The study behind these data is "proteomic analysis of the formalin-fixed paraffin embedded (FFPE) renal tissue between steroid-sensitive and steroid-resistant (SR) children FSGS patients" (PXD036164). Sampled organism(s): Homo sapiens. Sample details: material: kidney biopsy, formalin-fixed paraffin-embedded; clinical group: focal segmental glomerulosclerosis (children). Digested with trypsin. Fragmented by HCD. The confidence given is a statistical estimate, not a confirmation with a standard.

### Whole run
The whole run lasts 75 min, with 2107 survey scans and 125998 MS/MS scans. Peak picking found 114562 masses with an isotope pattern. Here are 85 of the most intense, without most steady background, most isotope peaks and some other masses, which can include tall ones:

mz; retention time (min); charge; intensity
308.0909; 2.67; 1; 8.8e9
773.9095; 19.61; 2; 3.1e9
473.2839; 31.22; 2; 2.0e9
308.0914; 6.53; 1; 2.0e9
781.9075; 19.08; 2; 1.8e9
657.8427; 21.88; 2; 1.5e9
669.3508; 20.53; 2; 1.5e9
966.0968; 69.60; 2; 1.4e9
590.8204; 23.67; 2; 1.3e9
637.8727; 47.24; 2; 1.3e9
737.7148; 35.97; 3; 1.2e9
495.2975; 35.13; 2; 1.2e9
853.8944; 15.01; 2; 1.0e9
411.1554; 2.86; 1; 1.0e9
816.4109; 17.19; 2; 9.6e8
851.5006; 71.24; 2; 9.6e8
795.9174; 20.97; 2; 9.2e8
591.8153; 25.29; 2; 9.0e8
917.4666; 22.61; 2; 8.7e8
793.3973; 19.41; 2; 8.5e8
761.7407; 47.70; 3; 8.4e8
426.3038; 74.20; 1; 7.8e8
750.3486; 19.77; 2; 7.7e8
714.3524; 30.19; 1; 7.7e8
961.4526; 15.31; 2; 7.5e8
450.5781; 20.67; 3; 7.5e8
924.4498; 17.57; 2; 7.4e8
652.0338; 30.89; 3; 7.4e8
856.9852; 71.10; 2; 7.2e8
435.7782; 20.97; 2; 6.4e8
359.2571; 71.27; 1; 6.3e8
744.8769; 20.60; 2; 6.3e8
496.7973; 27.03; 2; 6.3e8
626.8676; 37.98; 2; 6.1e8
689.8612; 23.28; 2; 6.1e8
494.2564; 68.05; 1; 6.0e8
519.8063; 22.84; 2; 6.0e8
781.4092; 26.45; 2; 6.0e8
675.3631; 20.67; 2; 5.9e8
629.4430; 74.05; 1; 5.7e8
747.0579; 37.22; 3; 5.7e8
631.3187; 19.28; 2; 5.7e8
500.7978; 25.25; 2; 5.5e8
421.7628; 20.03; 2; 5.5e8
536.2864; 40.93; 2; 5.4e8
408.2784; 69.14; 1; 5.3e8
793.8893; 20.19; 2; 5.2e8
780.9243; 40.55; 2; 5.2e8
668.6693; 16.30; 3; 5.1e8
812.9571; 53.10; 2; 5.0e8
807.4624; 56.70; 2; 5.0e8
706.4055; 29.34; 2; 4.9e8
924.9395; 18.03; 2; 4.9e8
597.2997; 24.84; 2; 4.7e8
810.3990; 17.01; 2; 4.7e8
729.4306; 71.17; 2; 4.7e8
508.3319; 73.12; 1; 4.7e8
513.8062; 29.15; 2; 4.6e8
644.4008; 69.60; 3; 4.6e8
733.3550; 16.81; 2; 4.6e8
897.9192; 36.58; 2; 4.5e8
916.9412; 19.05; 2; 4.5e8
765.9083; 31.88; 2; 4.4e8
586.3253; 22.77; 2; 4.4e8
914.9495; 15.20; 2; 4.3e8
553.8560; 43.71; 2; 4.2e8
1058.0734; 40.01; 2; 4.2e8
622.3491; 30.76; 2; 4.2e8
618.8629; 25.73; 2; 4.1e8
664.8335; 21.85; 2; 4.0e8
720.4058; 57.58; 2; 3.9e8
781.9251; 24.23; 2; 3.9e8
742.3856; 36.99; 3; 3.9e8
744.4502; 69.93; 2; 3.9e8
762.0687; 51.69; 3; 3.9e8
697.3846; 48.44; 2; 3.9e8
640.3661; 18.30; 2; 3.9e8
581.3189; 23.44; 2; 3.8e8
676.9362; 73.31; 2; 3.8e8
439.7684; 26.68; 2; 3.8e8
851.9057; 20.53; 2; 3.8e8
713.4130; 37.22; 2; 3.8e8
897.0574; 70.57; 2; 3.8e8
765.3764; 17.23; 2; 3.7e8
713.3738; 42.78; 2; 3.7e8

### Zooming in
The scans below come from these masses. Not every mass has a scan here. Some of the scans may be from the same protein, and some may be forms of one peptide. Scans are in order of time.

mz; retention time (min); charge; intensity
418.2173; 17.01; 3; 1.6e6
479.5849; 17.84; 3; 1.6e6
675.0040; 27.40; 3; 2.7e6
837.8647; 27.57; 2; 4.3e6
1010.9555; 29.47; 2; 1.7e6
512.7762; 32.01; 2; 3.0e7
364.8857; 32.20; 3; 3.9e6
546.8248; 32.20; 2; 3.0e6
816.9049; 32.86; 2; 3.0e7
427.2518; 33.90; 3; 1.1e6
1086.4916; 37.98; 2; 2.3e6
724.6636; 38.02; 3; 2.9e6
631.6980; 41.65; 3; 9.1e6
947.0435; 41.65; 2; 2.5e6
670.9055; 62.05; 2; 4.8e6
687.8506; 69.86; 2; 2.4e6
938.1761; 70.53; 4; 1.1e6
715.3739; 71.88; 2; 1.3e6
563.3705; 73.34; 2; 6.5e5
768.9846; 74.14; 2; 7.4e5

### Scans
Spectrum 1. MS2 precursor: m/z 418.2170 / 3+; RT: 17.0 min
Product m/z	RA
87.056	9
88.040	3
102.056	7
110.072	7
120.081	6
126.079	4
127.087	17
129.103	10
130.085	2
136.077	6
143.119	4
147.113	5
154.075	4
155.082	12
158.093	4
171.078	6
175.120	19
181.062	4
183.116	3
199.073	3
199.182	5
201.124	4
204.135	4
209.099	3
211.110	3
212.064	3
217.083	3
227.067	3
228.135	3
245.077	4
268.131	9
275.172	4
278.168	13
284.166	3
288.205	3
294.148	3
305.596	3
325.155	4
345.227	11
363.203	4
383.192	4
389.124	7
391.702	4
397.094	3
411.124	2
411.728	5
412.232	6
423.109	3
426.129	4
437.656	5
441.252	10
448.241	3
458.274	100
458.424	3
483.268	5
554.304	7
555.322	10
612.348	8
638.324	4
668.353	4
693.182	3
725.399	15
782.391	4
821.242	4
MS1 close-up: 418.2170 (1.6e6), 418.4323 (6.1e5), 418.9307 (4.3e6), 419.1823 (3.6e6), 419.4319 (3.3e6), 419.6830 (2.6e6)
Marked peaks: 147.11 is y1, 204.14 is y2, 275.17 is y3, 412.23 is y4, 483.27 is y5, 554.30 is y6, 668.35 is y7, 782.39 is y8, 391.70 is y8 2+, 448.24 is y9 2+, 245.08 is b2, 129.10 is y1-H2O, 130.09 is y1-NH3, 383.19 is y8-NH3 2+, 227.07 is b2-H2O, 102.06 is a1, 217.08 is a2, 87.06 is imm(N), 88.04 is imm(D), 110.07 is imm(H)
Assignment: EDLLNNAAHAGK - firm, 99%
From: 4-aminobutyrate aminotransferase, mitochondrial (ABAT, P80404)

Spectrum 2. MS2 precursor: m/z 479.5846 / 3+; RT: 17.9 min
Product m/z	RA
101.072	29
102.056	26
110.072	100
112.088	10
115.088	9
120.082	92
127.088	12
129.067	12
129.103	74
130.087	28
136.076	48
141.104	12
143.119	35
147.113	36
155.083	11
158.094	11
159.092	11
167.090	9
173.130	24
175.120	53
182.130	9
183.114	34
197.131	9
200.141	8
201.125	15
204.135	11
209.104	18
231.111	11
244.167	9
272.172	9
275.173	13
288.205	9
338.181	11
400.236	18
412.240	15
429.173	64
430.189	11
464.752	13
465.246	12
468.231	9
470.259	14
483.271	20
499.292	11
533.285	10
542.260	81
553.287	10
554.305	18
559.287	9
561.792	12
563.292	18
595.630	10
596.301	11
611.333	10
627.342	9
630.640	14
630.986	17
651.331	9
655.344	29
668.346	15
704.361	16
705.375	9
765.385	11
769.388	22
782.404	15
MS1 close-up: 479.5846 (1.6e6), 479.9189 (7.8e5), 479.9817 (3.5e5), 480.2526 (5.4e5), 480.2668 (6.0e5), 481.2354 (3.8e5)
Against scan 1, the neutral mass is about 184.10 Da heavier. The peaks in common include that scan's y1, y2, y3, y5, y6, y7 and y8. Shifted by that mass: scan 1's b2 to 429.17 (b3 here).
Marked peaks: 147.11 is y1, 204.14 is y2, 275.17 is y3, 483.27 is y5, 554.31 is y6, 668.35 is y7, 782.40 is y8, 429.17 is b3, 542.26 is b4, 655.34 is b5, 769.39 is b6, 129.10 is y1-H2O, 130.09 is y1-NH3, 651.33 is y7-NH3, 102.06 is imm(E), 110.07 is imm(H), 112.09 is imm(R-NH3)
Assignment: [Formyl]-REDLLNNAAHAGK - good, 85%
From: 4-aminobutyrate aminotransferase, mitochondrial (ABAT, P80404)

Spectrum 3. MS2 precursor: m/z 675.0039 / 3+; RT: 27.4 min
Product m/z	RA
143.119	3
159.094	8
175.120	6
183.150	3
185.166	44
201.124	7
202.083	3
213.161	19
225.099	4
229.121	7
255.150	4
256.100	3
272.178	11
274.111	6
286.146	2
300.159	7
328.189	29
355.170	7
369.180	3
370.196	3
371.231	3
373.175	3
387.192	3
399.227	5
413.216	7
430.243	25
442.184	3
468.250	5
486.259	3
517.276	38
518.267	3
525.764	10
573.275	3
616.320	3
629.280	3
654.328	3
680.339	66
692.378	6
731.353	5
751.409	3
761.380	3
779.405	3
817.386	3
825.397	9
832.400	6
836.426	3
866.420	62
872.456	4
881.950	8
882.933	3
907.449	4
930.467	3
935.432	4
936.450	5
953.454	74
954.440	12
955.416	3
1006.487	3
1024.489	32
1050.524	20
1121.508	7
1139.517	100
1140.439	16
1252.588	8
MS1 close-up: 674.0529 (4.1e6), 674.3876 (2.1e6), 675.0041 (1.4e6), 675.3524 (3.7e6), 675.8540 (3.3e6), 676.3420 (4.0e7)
Marked peaks: 175.12 is y1, 518.27 is y4, 573.28 is y9 2+, 825.40 is y13 2+, 881.95 is y14 2+, 930.47 is y15 2+, 629.28 is y5-NH3, 616.32 is b10-H2O 2+, 680.34 is b11-H2O 2+
Assignment: YPLEEFVKENQQE[Methyl]EAR - speculative, 15% or YPLEEFVKENQQEE[Methyl]AR - speculative, 15%
Positional isomers that this scan does not fully resolve.
From: 4-aminobutyrate aminotransferase, mitochondrial (ABAT, P80404), if the peptide is right

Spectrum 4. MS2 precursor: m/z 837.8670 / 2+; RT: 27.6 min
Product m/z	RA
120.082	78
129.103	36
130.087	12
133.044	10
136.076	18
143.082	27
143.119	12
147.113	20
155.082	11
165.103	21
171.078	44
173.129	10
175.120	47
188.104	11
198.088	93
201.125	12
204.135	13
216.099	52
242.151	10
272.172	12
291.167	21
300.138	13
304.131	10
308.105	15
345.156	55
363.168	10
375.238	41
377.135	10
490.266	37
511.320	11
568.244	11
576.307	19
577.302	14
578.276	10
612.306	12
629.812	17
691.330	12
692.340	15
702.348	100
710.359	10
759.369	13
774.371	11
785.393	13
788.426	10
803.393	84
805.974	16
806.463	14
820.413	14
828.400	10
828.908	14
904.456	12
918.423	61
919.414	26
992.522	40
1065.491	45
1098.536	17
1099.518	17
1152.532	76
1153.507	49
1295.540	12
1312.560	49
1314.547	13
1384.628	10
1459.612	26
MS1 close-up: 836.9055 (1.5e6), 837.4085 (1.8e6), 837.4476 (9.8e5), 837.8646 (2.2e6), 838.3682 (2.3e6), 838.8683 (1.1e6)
Marked peaks: 175.12 is y1, 375.24 is y3, 490.27 is y4, 702.35 is y6, 803.39 is y7, 918.42 is y8, 1065.49 is y9, 1152.53 is y10, 1312.56 is y11, 1459.61 is y12, 216.10 is b2, 363.17 is b3, 785.39 is y7-H2O, 568.24 is y10-NH3 2+, 1295.54 is y11-NH3, 198.09 is b2-H2O, 345.16 is b3-H2O, 188.10 is a2, 173.13 is internal-SI-CO, 201.13 is internal-SI, 120.08 is imm(F), 133.04 is imm(C(cam))
Assignment: [Carbamidomethyl]-GTFC[Carbamidomethyl]SFDTPDDSIR - fair, 70%
From: 4-aminobutyrate aminotransferase, mitochondrial (ABAT, P80404), if the peptide is right

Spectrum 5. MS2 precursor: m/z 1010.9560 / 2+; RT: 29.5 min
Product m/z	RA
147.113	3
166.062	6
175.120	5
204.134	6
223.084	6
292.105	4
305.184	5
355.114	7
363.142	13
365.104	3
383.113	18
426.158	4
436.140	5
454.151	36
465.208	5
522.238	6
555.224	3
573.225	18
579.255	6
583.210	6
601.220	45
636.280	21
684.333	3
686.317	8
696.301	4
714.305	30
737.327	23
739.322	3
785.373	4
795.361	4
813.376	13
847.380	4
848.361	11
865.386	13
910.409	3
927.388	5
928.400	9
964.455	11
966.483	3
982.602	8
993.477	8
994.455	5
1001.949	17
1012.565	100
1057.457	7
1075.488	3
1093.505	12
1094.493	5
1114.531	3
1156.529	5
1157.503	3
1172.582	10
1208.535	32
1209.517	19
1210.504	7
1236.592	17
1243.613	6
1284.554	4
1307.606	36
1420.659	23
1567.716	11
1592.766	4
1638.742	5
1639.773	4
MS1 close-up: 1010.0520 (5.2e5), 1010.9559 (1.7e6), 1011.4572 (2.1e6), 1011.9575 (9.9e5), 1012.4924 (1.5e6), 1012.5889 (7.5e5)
Marked peaks: 147.11 is y1, 204.13 is y2, 305.18 is y3, 465.21 is y4, 522.24 is y5, 579.26 is y6, 636.28 is y7, 737.33 is y8, 865.39 is y9, 964.46 is y10, 1093.51 is y11, 1208.54 is y12, 1307.61 is y13, 1420.66 is y14, 1567.72 is y15, 166.06 is b1, 223.08 is b2, 383.11 is b3, 454.15 is b4, 601.22 is b5, 714.31 is b6, 813.38 is b7, 928.40 is b8, 1057.46 is b9, 1156.53 is b10, 1284.55 is b11, 847.38 is y9-H2O, 848.36 is y9-NH3, 1075.49 is y11-H2O, 365.10 is b3-H2O, 436.14 is b4-H2O, 583.21 is b5-H2O, 696.30 is b6-H2O, 795.36 is b7-H2O, 355.11 is a3, 426.16 is a4, 573.23 is a5, 1001.95 is parent-H2O 2+
Assignment: [Formyl]-HGC[Carbamidomethyl]AFLVDEVQTGGGC[Carbamidomethyl]TGK - good, 90%
From: 4-aminobutyrate aminotransferase, mitochondrial (ABAT, P80404)

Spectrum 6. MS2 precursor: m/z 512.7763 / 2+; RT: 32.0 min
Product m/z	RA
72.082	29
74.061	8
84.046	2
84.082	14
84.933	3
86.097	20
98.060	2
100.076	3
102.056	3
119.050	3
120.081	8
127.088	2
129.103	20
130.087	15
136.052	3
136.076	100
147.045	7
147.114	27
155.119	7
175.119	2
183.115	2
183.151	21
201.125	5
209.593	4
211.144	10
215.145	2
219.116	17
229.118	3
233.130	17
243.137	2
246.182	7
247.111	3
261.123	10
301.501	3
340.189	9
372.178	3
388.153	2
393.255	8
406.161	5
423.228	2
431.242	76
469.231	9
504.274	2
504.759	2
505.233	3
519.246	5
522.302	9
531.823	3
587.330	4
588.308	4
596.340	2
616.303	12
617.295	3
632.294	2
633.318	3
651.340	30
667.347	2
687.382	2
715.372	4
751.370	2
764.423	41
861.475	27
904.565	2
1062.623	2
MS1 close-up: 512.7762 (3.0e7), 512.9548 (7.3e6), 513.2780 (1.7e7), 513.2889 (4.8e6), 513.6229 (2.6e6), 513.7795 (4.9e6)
Marked peaks: 147.11 is y1, 246.18 is y2, 393.26 is y3, 522.30 is y4, 651.34 is y5, 764.42 is y6, 861.48 is y7, 431.24 is y7 2+, 261.12 is b2, 632.29 is b5, 129.10 is y1-H2O, 130.09 is y1-NH3, 233.13 is a2, 183.15 is internal-PL-CO, 211.14 is internal-PL, 243.14 is internal-LE, 340.19 is internal-PLE, 372.18 is internal-LEE, 388.15 is internal-EEF-H2O, 406.16 is internal-EEF, 469.23 is internal-PLEE, 505.23 is internal-EEFV, 519.25 is internal-LEEF, 616.30 is internal-PLEEF, 715.37 is internal-PLEEFV, 72.08 is imm(V), 84.05 is imm(E-H2O), 84.08 is imm(K-NH3), 86.10 is imm(L/I), 102.06 is imm(E), 120.08 is imm(F), 136.08 is imm(Y)
Assignment: YPLEEFVK - firm, 99%
From: 4-aminobutyrate aminotransferase, mitochondrial (ABAT, P80404)

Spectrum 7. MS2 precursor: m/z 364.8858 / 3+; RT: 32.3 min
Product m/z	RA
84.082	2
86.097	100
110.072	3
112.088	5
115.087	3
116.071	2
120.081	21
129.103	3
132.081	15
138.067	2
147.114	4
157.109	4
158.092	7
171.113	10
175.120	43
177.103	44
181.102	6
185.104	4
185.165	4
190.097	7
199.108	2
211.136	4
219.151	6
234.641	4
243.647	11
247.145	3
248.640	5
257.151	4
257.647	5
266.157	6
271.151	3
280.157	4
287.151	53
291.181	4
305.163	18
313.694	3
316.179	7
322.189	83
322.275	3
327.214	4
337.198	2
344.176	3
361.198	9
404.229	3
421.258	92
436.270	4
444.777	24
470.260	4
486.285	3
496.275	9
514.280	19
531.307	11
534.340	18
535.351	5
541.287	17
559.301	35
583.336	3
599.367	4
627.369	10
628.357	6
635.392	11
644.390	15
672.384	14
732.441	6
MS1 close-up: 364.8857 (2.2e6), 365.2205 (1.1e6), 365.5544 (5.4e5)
Marked peaks: 175.12 is y1, 322.19 is y2, 421.26 is y3, 534.34 is y4, 635.39 is y5, 732.44 is y6, 444.78 is y7 2+, 361.20 is b2, 181.10 is b2 2+, 559.30 is b4, 280.16 is b4 2+, 672.38 is b5, 157.11 is y1-H2O, 158.09 is y1-NH3, 305.16 is y2-NH3, 404.23 is y3-NH3, 344.18 is b2-NH3, 541.29 is b4-H2O, 271.15 is b4-H2O 2+, 177.10 is a1, 531.31 is a4, 644.39 is a5, 171.11 is internal-PT-CO, 199.11 is internal-PT, 219.15 is internal-VF-CO, 247.15 is internal-VF, 86.10 is imm(L/I), 112.09 is imm(R-NH3), 120.08 is imm(F)
Assignment: [Carbamidomethyl]-FRPTLVFR - good, 90%
From: 4-aminobutyrate aminotransferase, mitochondrial (ABAT, P80404)

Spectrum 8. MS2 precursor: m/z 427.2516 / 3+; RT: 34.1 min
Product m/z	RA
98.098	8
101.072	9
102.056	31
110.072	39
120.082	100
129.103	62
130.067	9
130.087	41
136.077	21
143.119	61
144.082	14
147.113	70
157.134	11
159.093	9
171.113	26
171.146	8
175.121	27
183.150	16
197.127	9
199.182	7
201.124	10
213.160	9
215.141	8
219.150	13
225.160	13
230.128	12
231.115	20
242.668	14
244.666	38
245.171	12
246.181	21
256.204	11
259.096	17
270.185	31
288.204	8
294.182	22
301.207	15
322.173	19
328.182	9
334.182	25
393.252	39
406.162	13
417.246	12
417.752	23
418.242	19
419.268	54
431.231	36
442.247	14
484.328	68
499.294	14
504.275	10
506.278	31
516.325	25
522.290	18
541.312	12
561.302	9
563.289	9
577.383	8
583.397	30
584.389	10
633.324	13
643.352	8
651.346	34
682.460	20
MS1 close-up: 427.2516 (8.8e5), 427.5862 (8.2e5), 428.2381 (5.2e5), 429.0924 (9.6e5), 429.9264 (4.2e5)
Against scan 6, the neutral mass is about 255.19 Da heavier. Recurring here: scan 6's y1, y2, y3, y4, y5 and y7 2+. Moved by the same mass: scan 6's b2 to 516.33 (b4 here).
Marked peaks: 147.11 is y1, 246.18 is y2, 393.25 is y3, 197.13 is y3 2+, 522.29 is y4, 651.35 is y5, 431.23 is y7 2+, 256.20 is b2, 419.27 is b3, 516.33 is b4, 129.10 is y1-H2O, 130.09 is y1-NH3, 504.28 is y4-H2O, 633.32 is y5-H2O, 499.29 is b4-NH3, 406.16 is internal-EEF, 102.06 is imm(E), 120.08 is imm(F), 136.08 is imm(Y)
Assignment: LK[Methyl]YPLEEFVK - good, 85%
From: 4-aminobutyrate aminotransferase, mitochondrial (ABAT, P80404)

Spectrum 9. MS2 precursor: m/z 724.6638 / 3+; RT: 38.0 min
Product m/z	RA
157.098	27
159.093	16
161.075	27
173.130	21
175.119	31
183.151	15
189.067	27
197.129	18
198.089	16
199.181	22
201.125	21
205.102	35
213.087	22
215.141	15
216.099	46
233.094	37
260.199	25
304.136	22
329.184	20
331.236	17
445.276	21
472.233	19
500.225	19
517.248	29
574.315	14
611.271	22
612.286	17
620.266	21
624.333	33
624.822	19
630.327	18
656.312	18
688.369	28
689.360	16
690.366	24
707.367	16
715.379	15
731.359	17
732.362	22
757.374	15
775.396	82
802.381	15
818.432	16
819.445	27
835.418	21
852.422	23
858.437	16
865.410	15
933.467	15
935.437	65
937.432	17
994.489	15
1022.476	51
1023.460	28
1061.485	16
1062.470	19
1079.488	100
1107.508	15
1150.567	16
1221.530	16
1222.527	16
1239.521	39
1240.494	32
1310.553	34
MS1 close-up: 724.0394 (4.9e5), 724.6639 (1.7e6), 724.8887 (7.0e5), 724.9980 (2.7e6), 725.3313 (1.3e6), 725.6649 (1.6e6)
Marked peaks: 260.20 is y2, 331.24 is y3, 445.28 is y4, 574.32 is y5, 688.37 is y6, 775.40 is y7, 935.44 is y8, 1022.48 is y9, 1079.49 is y10, 1239.52 is y11, 620.27 is y11 2+, 1310.55 is y12, 189.07 is b2, 517.25 is b5, 630.33 is b6, 933.47 is b9, 757.37 is y7-H2O, 1061.49 is y10-H2O, 1062.47 is y10-NH3, 1221.53 is y11-H2O, 500.23 is b5-NH3, 161.08 is a2, 197.13 is internal-IT-H2O, 198.09 is internal-SQ-H2O, 215.14 is internal-IT, 216.10 is internal-SQ, 304.14 is internal-TMA, 329.18 is internal-SQL, 1222.53 is y11-H2O iso1
Assignment: GMSQLITMAC[Carbamidomethyl]GSC[Carbamidomethyl]SNENALK - firm, 99%
From: 4-aminobutyrate aminotransferase, mitochondrial (ABAT, P80404)

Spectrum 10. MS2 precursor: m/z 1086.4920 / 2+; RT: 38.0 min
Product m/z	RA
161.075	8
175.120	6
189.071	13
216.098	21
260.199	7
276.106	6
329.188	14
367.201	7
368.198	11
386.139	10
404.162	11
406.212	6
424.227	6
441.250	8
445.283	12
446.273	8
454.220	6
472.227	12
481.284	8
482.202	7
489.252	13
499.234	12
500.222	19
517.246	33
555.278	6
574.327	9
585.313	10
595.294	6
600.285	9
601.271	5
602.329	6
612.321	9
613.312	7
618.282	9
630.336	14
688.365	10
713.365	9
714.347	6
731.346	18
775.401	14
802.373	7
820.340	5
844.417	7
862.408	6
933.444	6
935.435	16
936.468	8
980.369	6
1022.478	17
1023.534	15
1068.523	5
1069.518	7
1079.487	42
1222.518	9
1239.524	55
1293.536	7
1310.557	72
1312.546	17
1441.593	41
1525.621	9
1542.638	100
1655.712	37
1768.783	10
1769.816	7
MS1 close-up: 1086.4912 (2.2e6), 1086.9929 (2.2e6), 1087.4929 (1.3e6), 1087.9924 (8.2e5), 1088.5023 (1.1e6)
The same neutral mass as scan 9, in a different charge state and at about the same time. Shared peaks include that scan's y5, y6, y7, y8, y9, y10, y11 and y12.
Marked peaks: 260.20 is y2, 445.28 is y4, 574.33 is y5, 688.37 is y6, 775.40 is y7, 935.44 is y8, 1022.48 is y9, 1079.49 is y10, 1239.52 is y11, 1310.56 is y12, 1441.59 is y13, 1542.64 is y14, 1655.71 is y15, 1768.78 is y16, 189.07 is b2, 276.11 is b3, 404.16 is b4, 517.25 is b5, 630.34 is b6, 862.41 is b8, 933.44 is b9, 1293.54 is y12-NH3, 1525.62 is y14-NH3, 499.23 is b5-H2O, 500.22 is b5-NH3, 612.32 is b6-H2O, 613.31 is b6-NH3, 713.37 is b7-H2O, 714.35 is b7-NH3, 844.42 is b8-H2O, 161.08 is a2, 489.25 is a5, 216.10 is internal-SQ
Assignment: GMSQLITMAC[Carbamidomethyl]GSC[Carbamidomethyl]SNENALK - firm, 99%
From: 4-aminobutyrate aminotransferase, mitochondrial (ABAT, P80404)

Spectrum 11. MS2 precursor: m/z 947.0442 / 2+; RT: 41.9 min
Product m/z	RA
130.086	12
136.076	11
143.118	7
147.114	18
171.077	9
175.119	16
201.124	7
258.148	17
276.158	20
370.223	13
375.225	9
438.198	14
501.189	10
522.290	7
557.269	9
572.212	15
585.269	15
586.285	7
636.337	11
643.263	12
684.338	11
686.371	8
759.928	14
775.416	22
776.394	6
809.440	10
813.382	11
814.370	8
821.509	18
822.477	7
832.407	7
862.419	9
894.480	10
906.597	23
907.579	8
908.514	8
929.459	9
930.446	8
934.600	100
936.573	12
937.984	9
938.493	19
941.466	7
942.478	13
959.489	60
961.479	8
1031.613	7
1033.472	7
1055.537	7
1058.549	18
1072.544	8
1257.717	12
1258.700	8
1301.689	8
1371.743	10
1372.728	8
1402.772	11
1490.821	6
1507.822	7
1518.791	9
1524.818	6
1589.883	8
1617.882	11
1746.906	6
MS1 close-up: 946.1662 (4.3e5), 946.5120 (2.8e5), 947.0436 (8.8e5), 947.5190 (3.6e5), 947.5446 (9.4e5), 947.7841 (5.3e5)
Marked peaks: 147.11 is y1, 276.16 is y2, 375.23 is y3, 522.29 is y4, 636.34 is y5, 862.42 is y7, 959.49 is y8, 370.22 is b3, 821.51 is b8, 934.60 is b9, 1257.72 is b12, 759.93 is b14 2+, 1617.88 is b15, 130.09 is y1-NH3, 258.15 is y2-H2O, 941.47 is y8-H2O, 1055.54 is y9-NH3, 906.60 is a9, 438.20 is internal-PPEN, 585.27 is internal-PPENF, 684.34 is internal-PPENFV
Assignment: VNRPALGILPPENFVEK - firm, 99%
From: 4-aminobutyrate aminotransferase, mitochondrial (ABAT, P80404)

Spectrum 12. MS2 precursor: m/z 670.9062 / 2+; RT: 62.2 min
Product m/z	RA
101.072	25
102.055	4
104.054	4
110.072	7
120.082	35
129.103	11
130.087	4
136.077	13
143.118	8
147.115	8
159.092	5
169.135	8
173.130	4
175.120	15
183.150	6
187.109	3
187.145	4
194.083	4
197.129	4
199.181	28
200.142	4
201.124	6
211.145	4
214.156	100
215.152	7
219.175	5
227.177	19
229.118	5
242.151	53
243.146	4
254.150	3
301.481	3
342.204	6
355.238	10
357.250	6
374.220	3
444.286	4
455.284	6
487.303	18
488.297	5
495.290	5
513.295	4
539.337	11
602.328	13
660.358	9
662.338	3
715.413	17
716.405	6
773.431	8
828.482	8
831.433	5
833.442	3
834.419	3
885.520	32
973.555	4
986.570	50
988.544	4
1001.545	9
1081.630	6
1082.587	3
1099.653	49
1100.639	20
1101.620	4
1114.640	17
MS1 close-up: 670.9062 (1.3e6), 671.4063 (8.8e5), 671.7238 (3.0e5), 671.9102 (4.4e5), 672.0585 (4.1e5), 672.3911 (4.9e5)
Marked peaks: 175.12 is y1, 374.22 is y3, 487.30 is y4, 602.33 is y5, 715.41 is y6, 885.52 is y8, 986.57 is y9, 1099.65 is y10, 242.15 is b2, 355.24 is b3, 1081.63 is y10-H2O, 495.29 is b5-H2O, 101.07 is a1, 214.16 is a2, 199.18 is internal-LL-CO, 201.12 is internal-LD-CO, 227.18 is internal-LL, 229.12 is internal-LD, 342.20 is internal-LLD
Assignment: [Carbamidomethyl]-ALLTGLLDLQAR - fair, 65%
From: 4-aminobutyrate aminotransferase, mitochondrial (ABAT, P80404), if the peptide is right

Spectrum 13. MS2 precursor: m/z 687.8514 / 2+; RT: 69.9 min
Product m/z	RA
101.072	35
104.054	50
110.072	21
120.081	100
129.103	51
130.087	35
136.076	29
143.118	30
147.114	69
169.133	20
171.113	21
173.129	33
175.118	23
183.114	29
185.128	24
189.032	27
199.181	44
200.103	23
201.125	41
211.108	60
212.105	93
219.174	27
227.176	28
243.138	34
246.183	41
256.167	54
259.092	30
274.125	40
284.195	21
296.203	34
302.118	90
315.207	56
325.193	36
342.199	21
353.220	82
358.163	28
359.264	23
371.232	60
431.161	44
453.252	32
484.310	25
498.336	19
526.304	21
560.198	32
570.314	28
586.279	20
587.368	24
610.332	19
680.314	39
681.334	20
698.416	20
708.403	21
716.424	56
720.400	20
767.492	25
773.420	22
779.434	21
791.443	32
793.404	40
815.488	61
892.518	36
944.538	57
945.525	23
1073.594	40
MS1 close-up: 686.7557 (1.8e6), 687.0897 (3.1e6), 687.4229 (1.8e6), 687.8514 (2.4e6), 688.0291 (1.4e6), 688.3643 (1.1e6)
Marked peaks: 147.11 is y1, 246.18 is y2, 359.26 is y3, 587.37 is y5, 716.42 is y6, 815.49 is y7, 944.54 is y8, 189.03 is b1, 302.12 is b2, 431.16 is b3, 560.20 is b4, 129.10 is y1-H2O, 130.09 is y1-NH3, 698.42 is y6-H2O, 274.13 is a2, 358.16 is internal-EEV
Assignment: [Formyl]-C[Carbamidomethyl]LEEVEDLIVK - good, 90%
From: 4-aminobutyrate aminotransferase, mitochondrial (ABAT, P80404)

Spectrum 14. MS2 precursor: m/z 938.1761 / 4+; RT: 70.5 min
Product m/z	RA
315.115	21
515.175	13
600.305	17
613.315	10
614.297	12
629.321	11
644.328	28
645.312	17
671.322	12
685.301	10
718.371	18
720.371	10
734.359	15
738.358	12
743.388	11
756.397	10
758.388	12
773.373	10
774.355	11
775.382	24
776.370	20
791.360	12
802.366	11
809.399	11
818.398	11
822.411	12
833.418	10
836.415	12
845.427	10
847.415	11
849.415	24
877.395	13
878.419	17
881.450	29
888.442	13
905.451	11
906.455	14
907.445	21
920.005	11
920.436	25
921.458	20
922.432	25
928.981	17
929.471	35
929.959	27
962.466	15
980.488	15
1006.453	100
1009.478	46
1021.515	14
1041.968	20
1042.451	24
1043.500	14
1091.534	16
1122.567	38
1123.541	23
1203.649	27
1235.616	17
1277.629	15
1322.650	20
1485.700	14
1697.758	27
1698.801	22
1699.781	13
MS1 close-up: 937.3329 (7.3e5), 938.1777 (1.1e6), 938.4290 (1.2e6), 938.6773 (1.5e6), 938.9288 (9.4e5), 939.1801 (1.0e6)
Marked peaks: 644.33 is y6, 922.43 is y8, 1009.48 is y9, 1122.57 is y10, 1235.62 is y11, 1322.65 is y12, 849.42 is y15 2+, 1006.45 is y18 2+, 671.32 is y18 3+, 1041.97 is y19 2+, 791.36 is b7, 734.36 is y13-H2O 2+, 920.44 is y16-H2O 2+, 315.12 is internal-PGC[Carbamidomethyl]
Assignment: GFSQEELETC[Carbamidomethyl]MINQAPGC[Carbamidomethyl]PDYSILSFMGAFHGR - good, 90%
From: 4-aminobutyrate aminotransferase, mitochondrial (ABAT, P80404)

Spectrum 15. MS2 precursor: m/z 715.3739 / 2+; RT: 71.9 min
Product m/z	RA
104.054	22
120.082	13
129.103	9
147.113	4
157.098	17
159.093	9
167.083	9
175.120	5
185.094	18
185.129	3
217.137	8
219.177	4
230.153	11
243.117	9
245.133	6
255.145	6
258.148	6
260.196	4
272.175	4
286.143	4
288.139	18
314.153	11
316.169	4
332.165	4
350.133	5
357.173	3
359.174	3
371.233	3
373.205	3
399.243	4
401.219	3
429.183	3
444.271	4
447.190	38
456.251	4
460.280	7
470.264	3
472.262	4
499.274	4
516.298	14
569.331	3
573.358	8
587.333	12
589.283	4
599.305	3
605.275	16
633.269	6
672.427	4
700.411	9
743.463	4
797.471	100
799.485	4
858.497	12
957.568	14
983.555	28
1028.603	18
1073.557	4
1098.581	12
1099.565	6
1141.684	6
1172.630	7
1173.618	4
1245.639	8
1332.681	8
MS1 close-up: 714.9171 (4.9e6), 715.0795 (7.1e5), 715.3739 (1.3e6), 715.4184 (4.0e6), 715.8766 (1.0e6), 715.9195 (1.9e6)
Marked peaks: 175.12 is y1, 272.18 is y2, 516.30 is y4, 587.33 is y5, 700.41 is y6, 797.47 is y7, 399.24 is y7 2+, 983.56 is y8, 1098.58 is y9, 1245.64 is y10, 1332.68 is y11, 185.09 is b2, 332.17 is b3, 447.19 is b4, 633.27 is b5, 255.15 is y2-NH3, 499.27 is y4-NH3, 167.08 is b2-H2O, 314.15 is b3-H2O, 429.18 is b4-H2O, 157.10 is a2, 605.28 is a5, 185.13 is internal-IA, 316.17 is internal-APF, 120.08 is imm(F), 159.09 is imm(W)
Assignment: PSFDWPIAPFPR - firm, 99%
From: 4-aminobutyrate aminotransferase, mitochondrial (ABAT, P80404)

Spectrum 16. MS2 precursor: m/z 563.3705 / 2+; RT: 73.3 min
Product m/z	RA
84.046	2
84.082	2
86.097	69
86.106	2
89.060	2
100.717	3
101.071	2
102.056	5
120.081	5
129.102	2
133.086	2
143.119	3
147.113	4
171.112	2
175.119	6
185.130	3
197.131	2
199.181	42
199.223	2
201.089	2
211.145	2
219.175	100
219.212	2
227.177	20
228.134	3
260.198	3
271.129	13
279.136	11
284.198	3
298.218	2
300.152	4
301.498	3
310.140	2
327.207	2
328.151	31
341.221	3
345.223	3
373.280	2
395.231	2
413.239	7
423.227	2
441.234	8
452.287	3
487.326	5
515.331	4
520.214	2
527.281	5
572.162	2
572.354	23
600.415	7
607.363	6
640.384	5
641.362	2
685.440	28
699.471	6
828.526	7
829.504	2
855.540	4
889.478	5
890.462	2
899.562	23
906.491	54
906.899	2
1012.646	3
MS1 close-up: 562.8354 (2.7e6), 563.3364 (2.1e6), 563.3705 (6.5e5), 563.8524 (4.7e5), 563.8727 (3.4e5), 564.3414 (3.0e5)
Marked peaks: 147.11 is y1, 260.20 is y2, 373.28 is y3, 487.33 is y4, 600.42 is y5, 699.47 is y6, 828.53 is y7, 899.56 is y8, 1012.65 is y9, 227.18 is b2, 298.22 is b3, 129.10 is y1-H2O, 199.18 is a2, 327.21 is internal-VIN, 341.22 is internal-INI, 413.24 is internal-LAEV, 84.05 is imm(E-H2O), 84.08 is imm(K-NH3), 86.10 is imm(L/I), 102.06 is imm(E)
Assignment: LLAEVINIIK - firm, 99%
From: 4-aminobutyrate aminotransferase, mitochondrial (ABAT, P80404)

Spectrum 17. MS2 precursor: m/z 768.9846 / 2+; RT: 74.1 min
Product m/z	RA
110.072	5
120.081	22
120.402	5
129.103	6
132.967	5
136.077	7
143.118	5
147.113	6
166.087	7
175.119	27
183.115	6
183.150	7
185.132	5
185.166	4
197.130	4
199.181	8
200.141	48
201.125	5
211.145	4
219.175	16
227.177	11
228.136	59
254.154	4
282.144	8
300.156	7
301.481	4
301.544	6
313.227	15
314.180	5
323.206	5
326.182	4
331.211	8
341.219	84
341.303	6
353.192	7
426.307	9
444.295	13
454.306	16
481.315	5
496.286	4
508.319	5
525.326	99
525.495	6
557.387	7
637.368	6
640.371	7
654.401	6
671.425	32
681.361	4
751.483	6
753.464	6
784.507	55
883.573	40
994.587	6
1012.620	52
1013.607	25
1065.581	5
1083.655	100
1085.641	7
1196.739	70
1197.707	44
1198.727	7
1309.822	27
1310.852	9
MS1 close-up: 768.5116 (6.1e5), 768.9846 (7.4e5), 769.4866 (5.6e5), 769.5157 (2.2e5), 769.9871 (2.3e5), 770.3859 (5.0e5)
Marked peaks: 175.12 is y1, 331.21 is y2, 444.30 is y3, 557.39 is y4, 671.43 is y5, 784.51 is y6, 883.57 is y7, 1012.62 is y8, 1083.66 is y9, 1196.74 is y10, 1309.82 is y11, 228.14 is b2, 341.22 is b3, 454.31 is b4, 753.46 is b7, 314.18 is y2-NH3, 654.40 is y5-NH3, 323.21 is b3-H2O, 508.32 is b5-NH3, 200.14 is a2, 313.23 is a3, 426.31 is a4, 199.18 is internal-LL-CO, 227.18 is internal-LL, 282.14 is internal-AEV-H2O, 300.16 is internal-AEV
Assignment: NLLLAEVINIIK[Formyl]R - good, 90%
From: 4-aminobutyrate aminotransferase, mitochondrial (ABAT, P80404)

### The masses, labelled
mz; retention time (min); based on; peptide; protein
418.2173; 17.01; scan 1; EDLLNNAAHAGK; ABAT
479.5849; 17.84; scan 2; [Formyl]-REDLLNNAAHAGK; ABAT
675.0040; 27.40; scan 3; YPLEEFVKENQQE[Methyl]EAR (only a guess); ABAT, if the peptide is right
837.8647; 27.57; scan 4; [Carbamidomethyl]-GTFC[Carbamidomethyl]SFDTPDDSIR (uncertain); ABAT, if the peptide is right
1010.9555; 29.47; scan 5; [Formyl]-HGC[Carbamidomethyl]AFLVDEVQTGGGC[Carbamidomethyl]TGK; ABAT
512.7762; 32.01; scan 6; YPLEEFVK; ABAT
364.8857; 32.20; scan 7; [Carbamidomethyl]-FRPTLVFR; ABAT
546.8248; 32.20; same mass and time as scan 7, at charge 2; [Carbamidomethyl]-FRPTLVFR; ABAT
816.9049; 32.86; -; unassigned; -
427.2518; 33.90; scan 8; LK[Methyl]YPLEEFVK; ABAT
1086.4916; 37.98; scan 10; GMSQLITMAC[Carbamidomethyl]GSC[Carbamidomethyl]SNENALK; ABAT
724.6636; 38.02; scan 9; GMSQLITMAC[Carbamidomethyl]GSC[Carbamidomethyl]SNENALK; ABAT
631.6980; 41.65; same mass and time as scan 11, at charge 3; VNRPALGILPPENFVEK; ABAT
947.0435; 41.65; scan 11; VNRPALGILPPENFVEK; ABAT
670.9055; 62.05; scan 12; [Carbamidomethyl]-ALLTGLLDLQAR (uncertain); ABAT, if the peptide is right
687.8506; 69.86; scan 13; [Formyl]-C[Carbamidomethyl]LEEVEDLIVK; ABAT
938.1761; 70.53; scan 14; GFSQEELETC[Carbamidomethyl]MINQAPGC[Carbamidomethyl]PDYSILSFMGAFHGR; ABAT
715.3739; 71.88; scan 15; PSFDWPIAPFPR; ABAT
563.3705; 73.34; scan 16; LLAEVINIIK; ABAT
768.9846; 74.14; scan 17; NLLLAEVINIIK[Formyl]R; ABAT

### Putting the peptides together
- Scans 1, 2, 5, 6, 7, 8, 9, 10, 11, 13, 14, 15, 16 and 17: 13 peptides of 4-aminobutyrate aminotransferase, mitochondrial (ABAT, P80404). These scans cover residues 126-142, 154-173, 188-220, 239-260, 269-279, 319-337, 389-413 and 474-481 of its 500 residues. Scans 3, 4 and 12 may belong here too.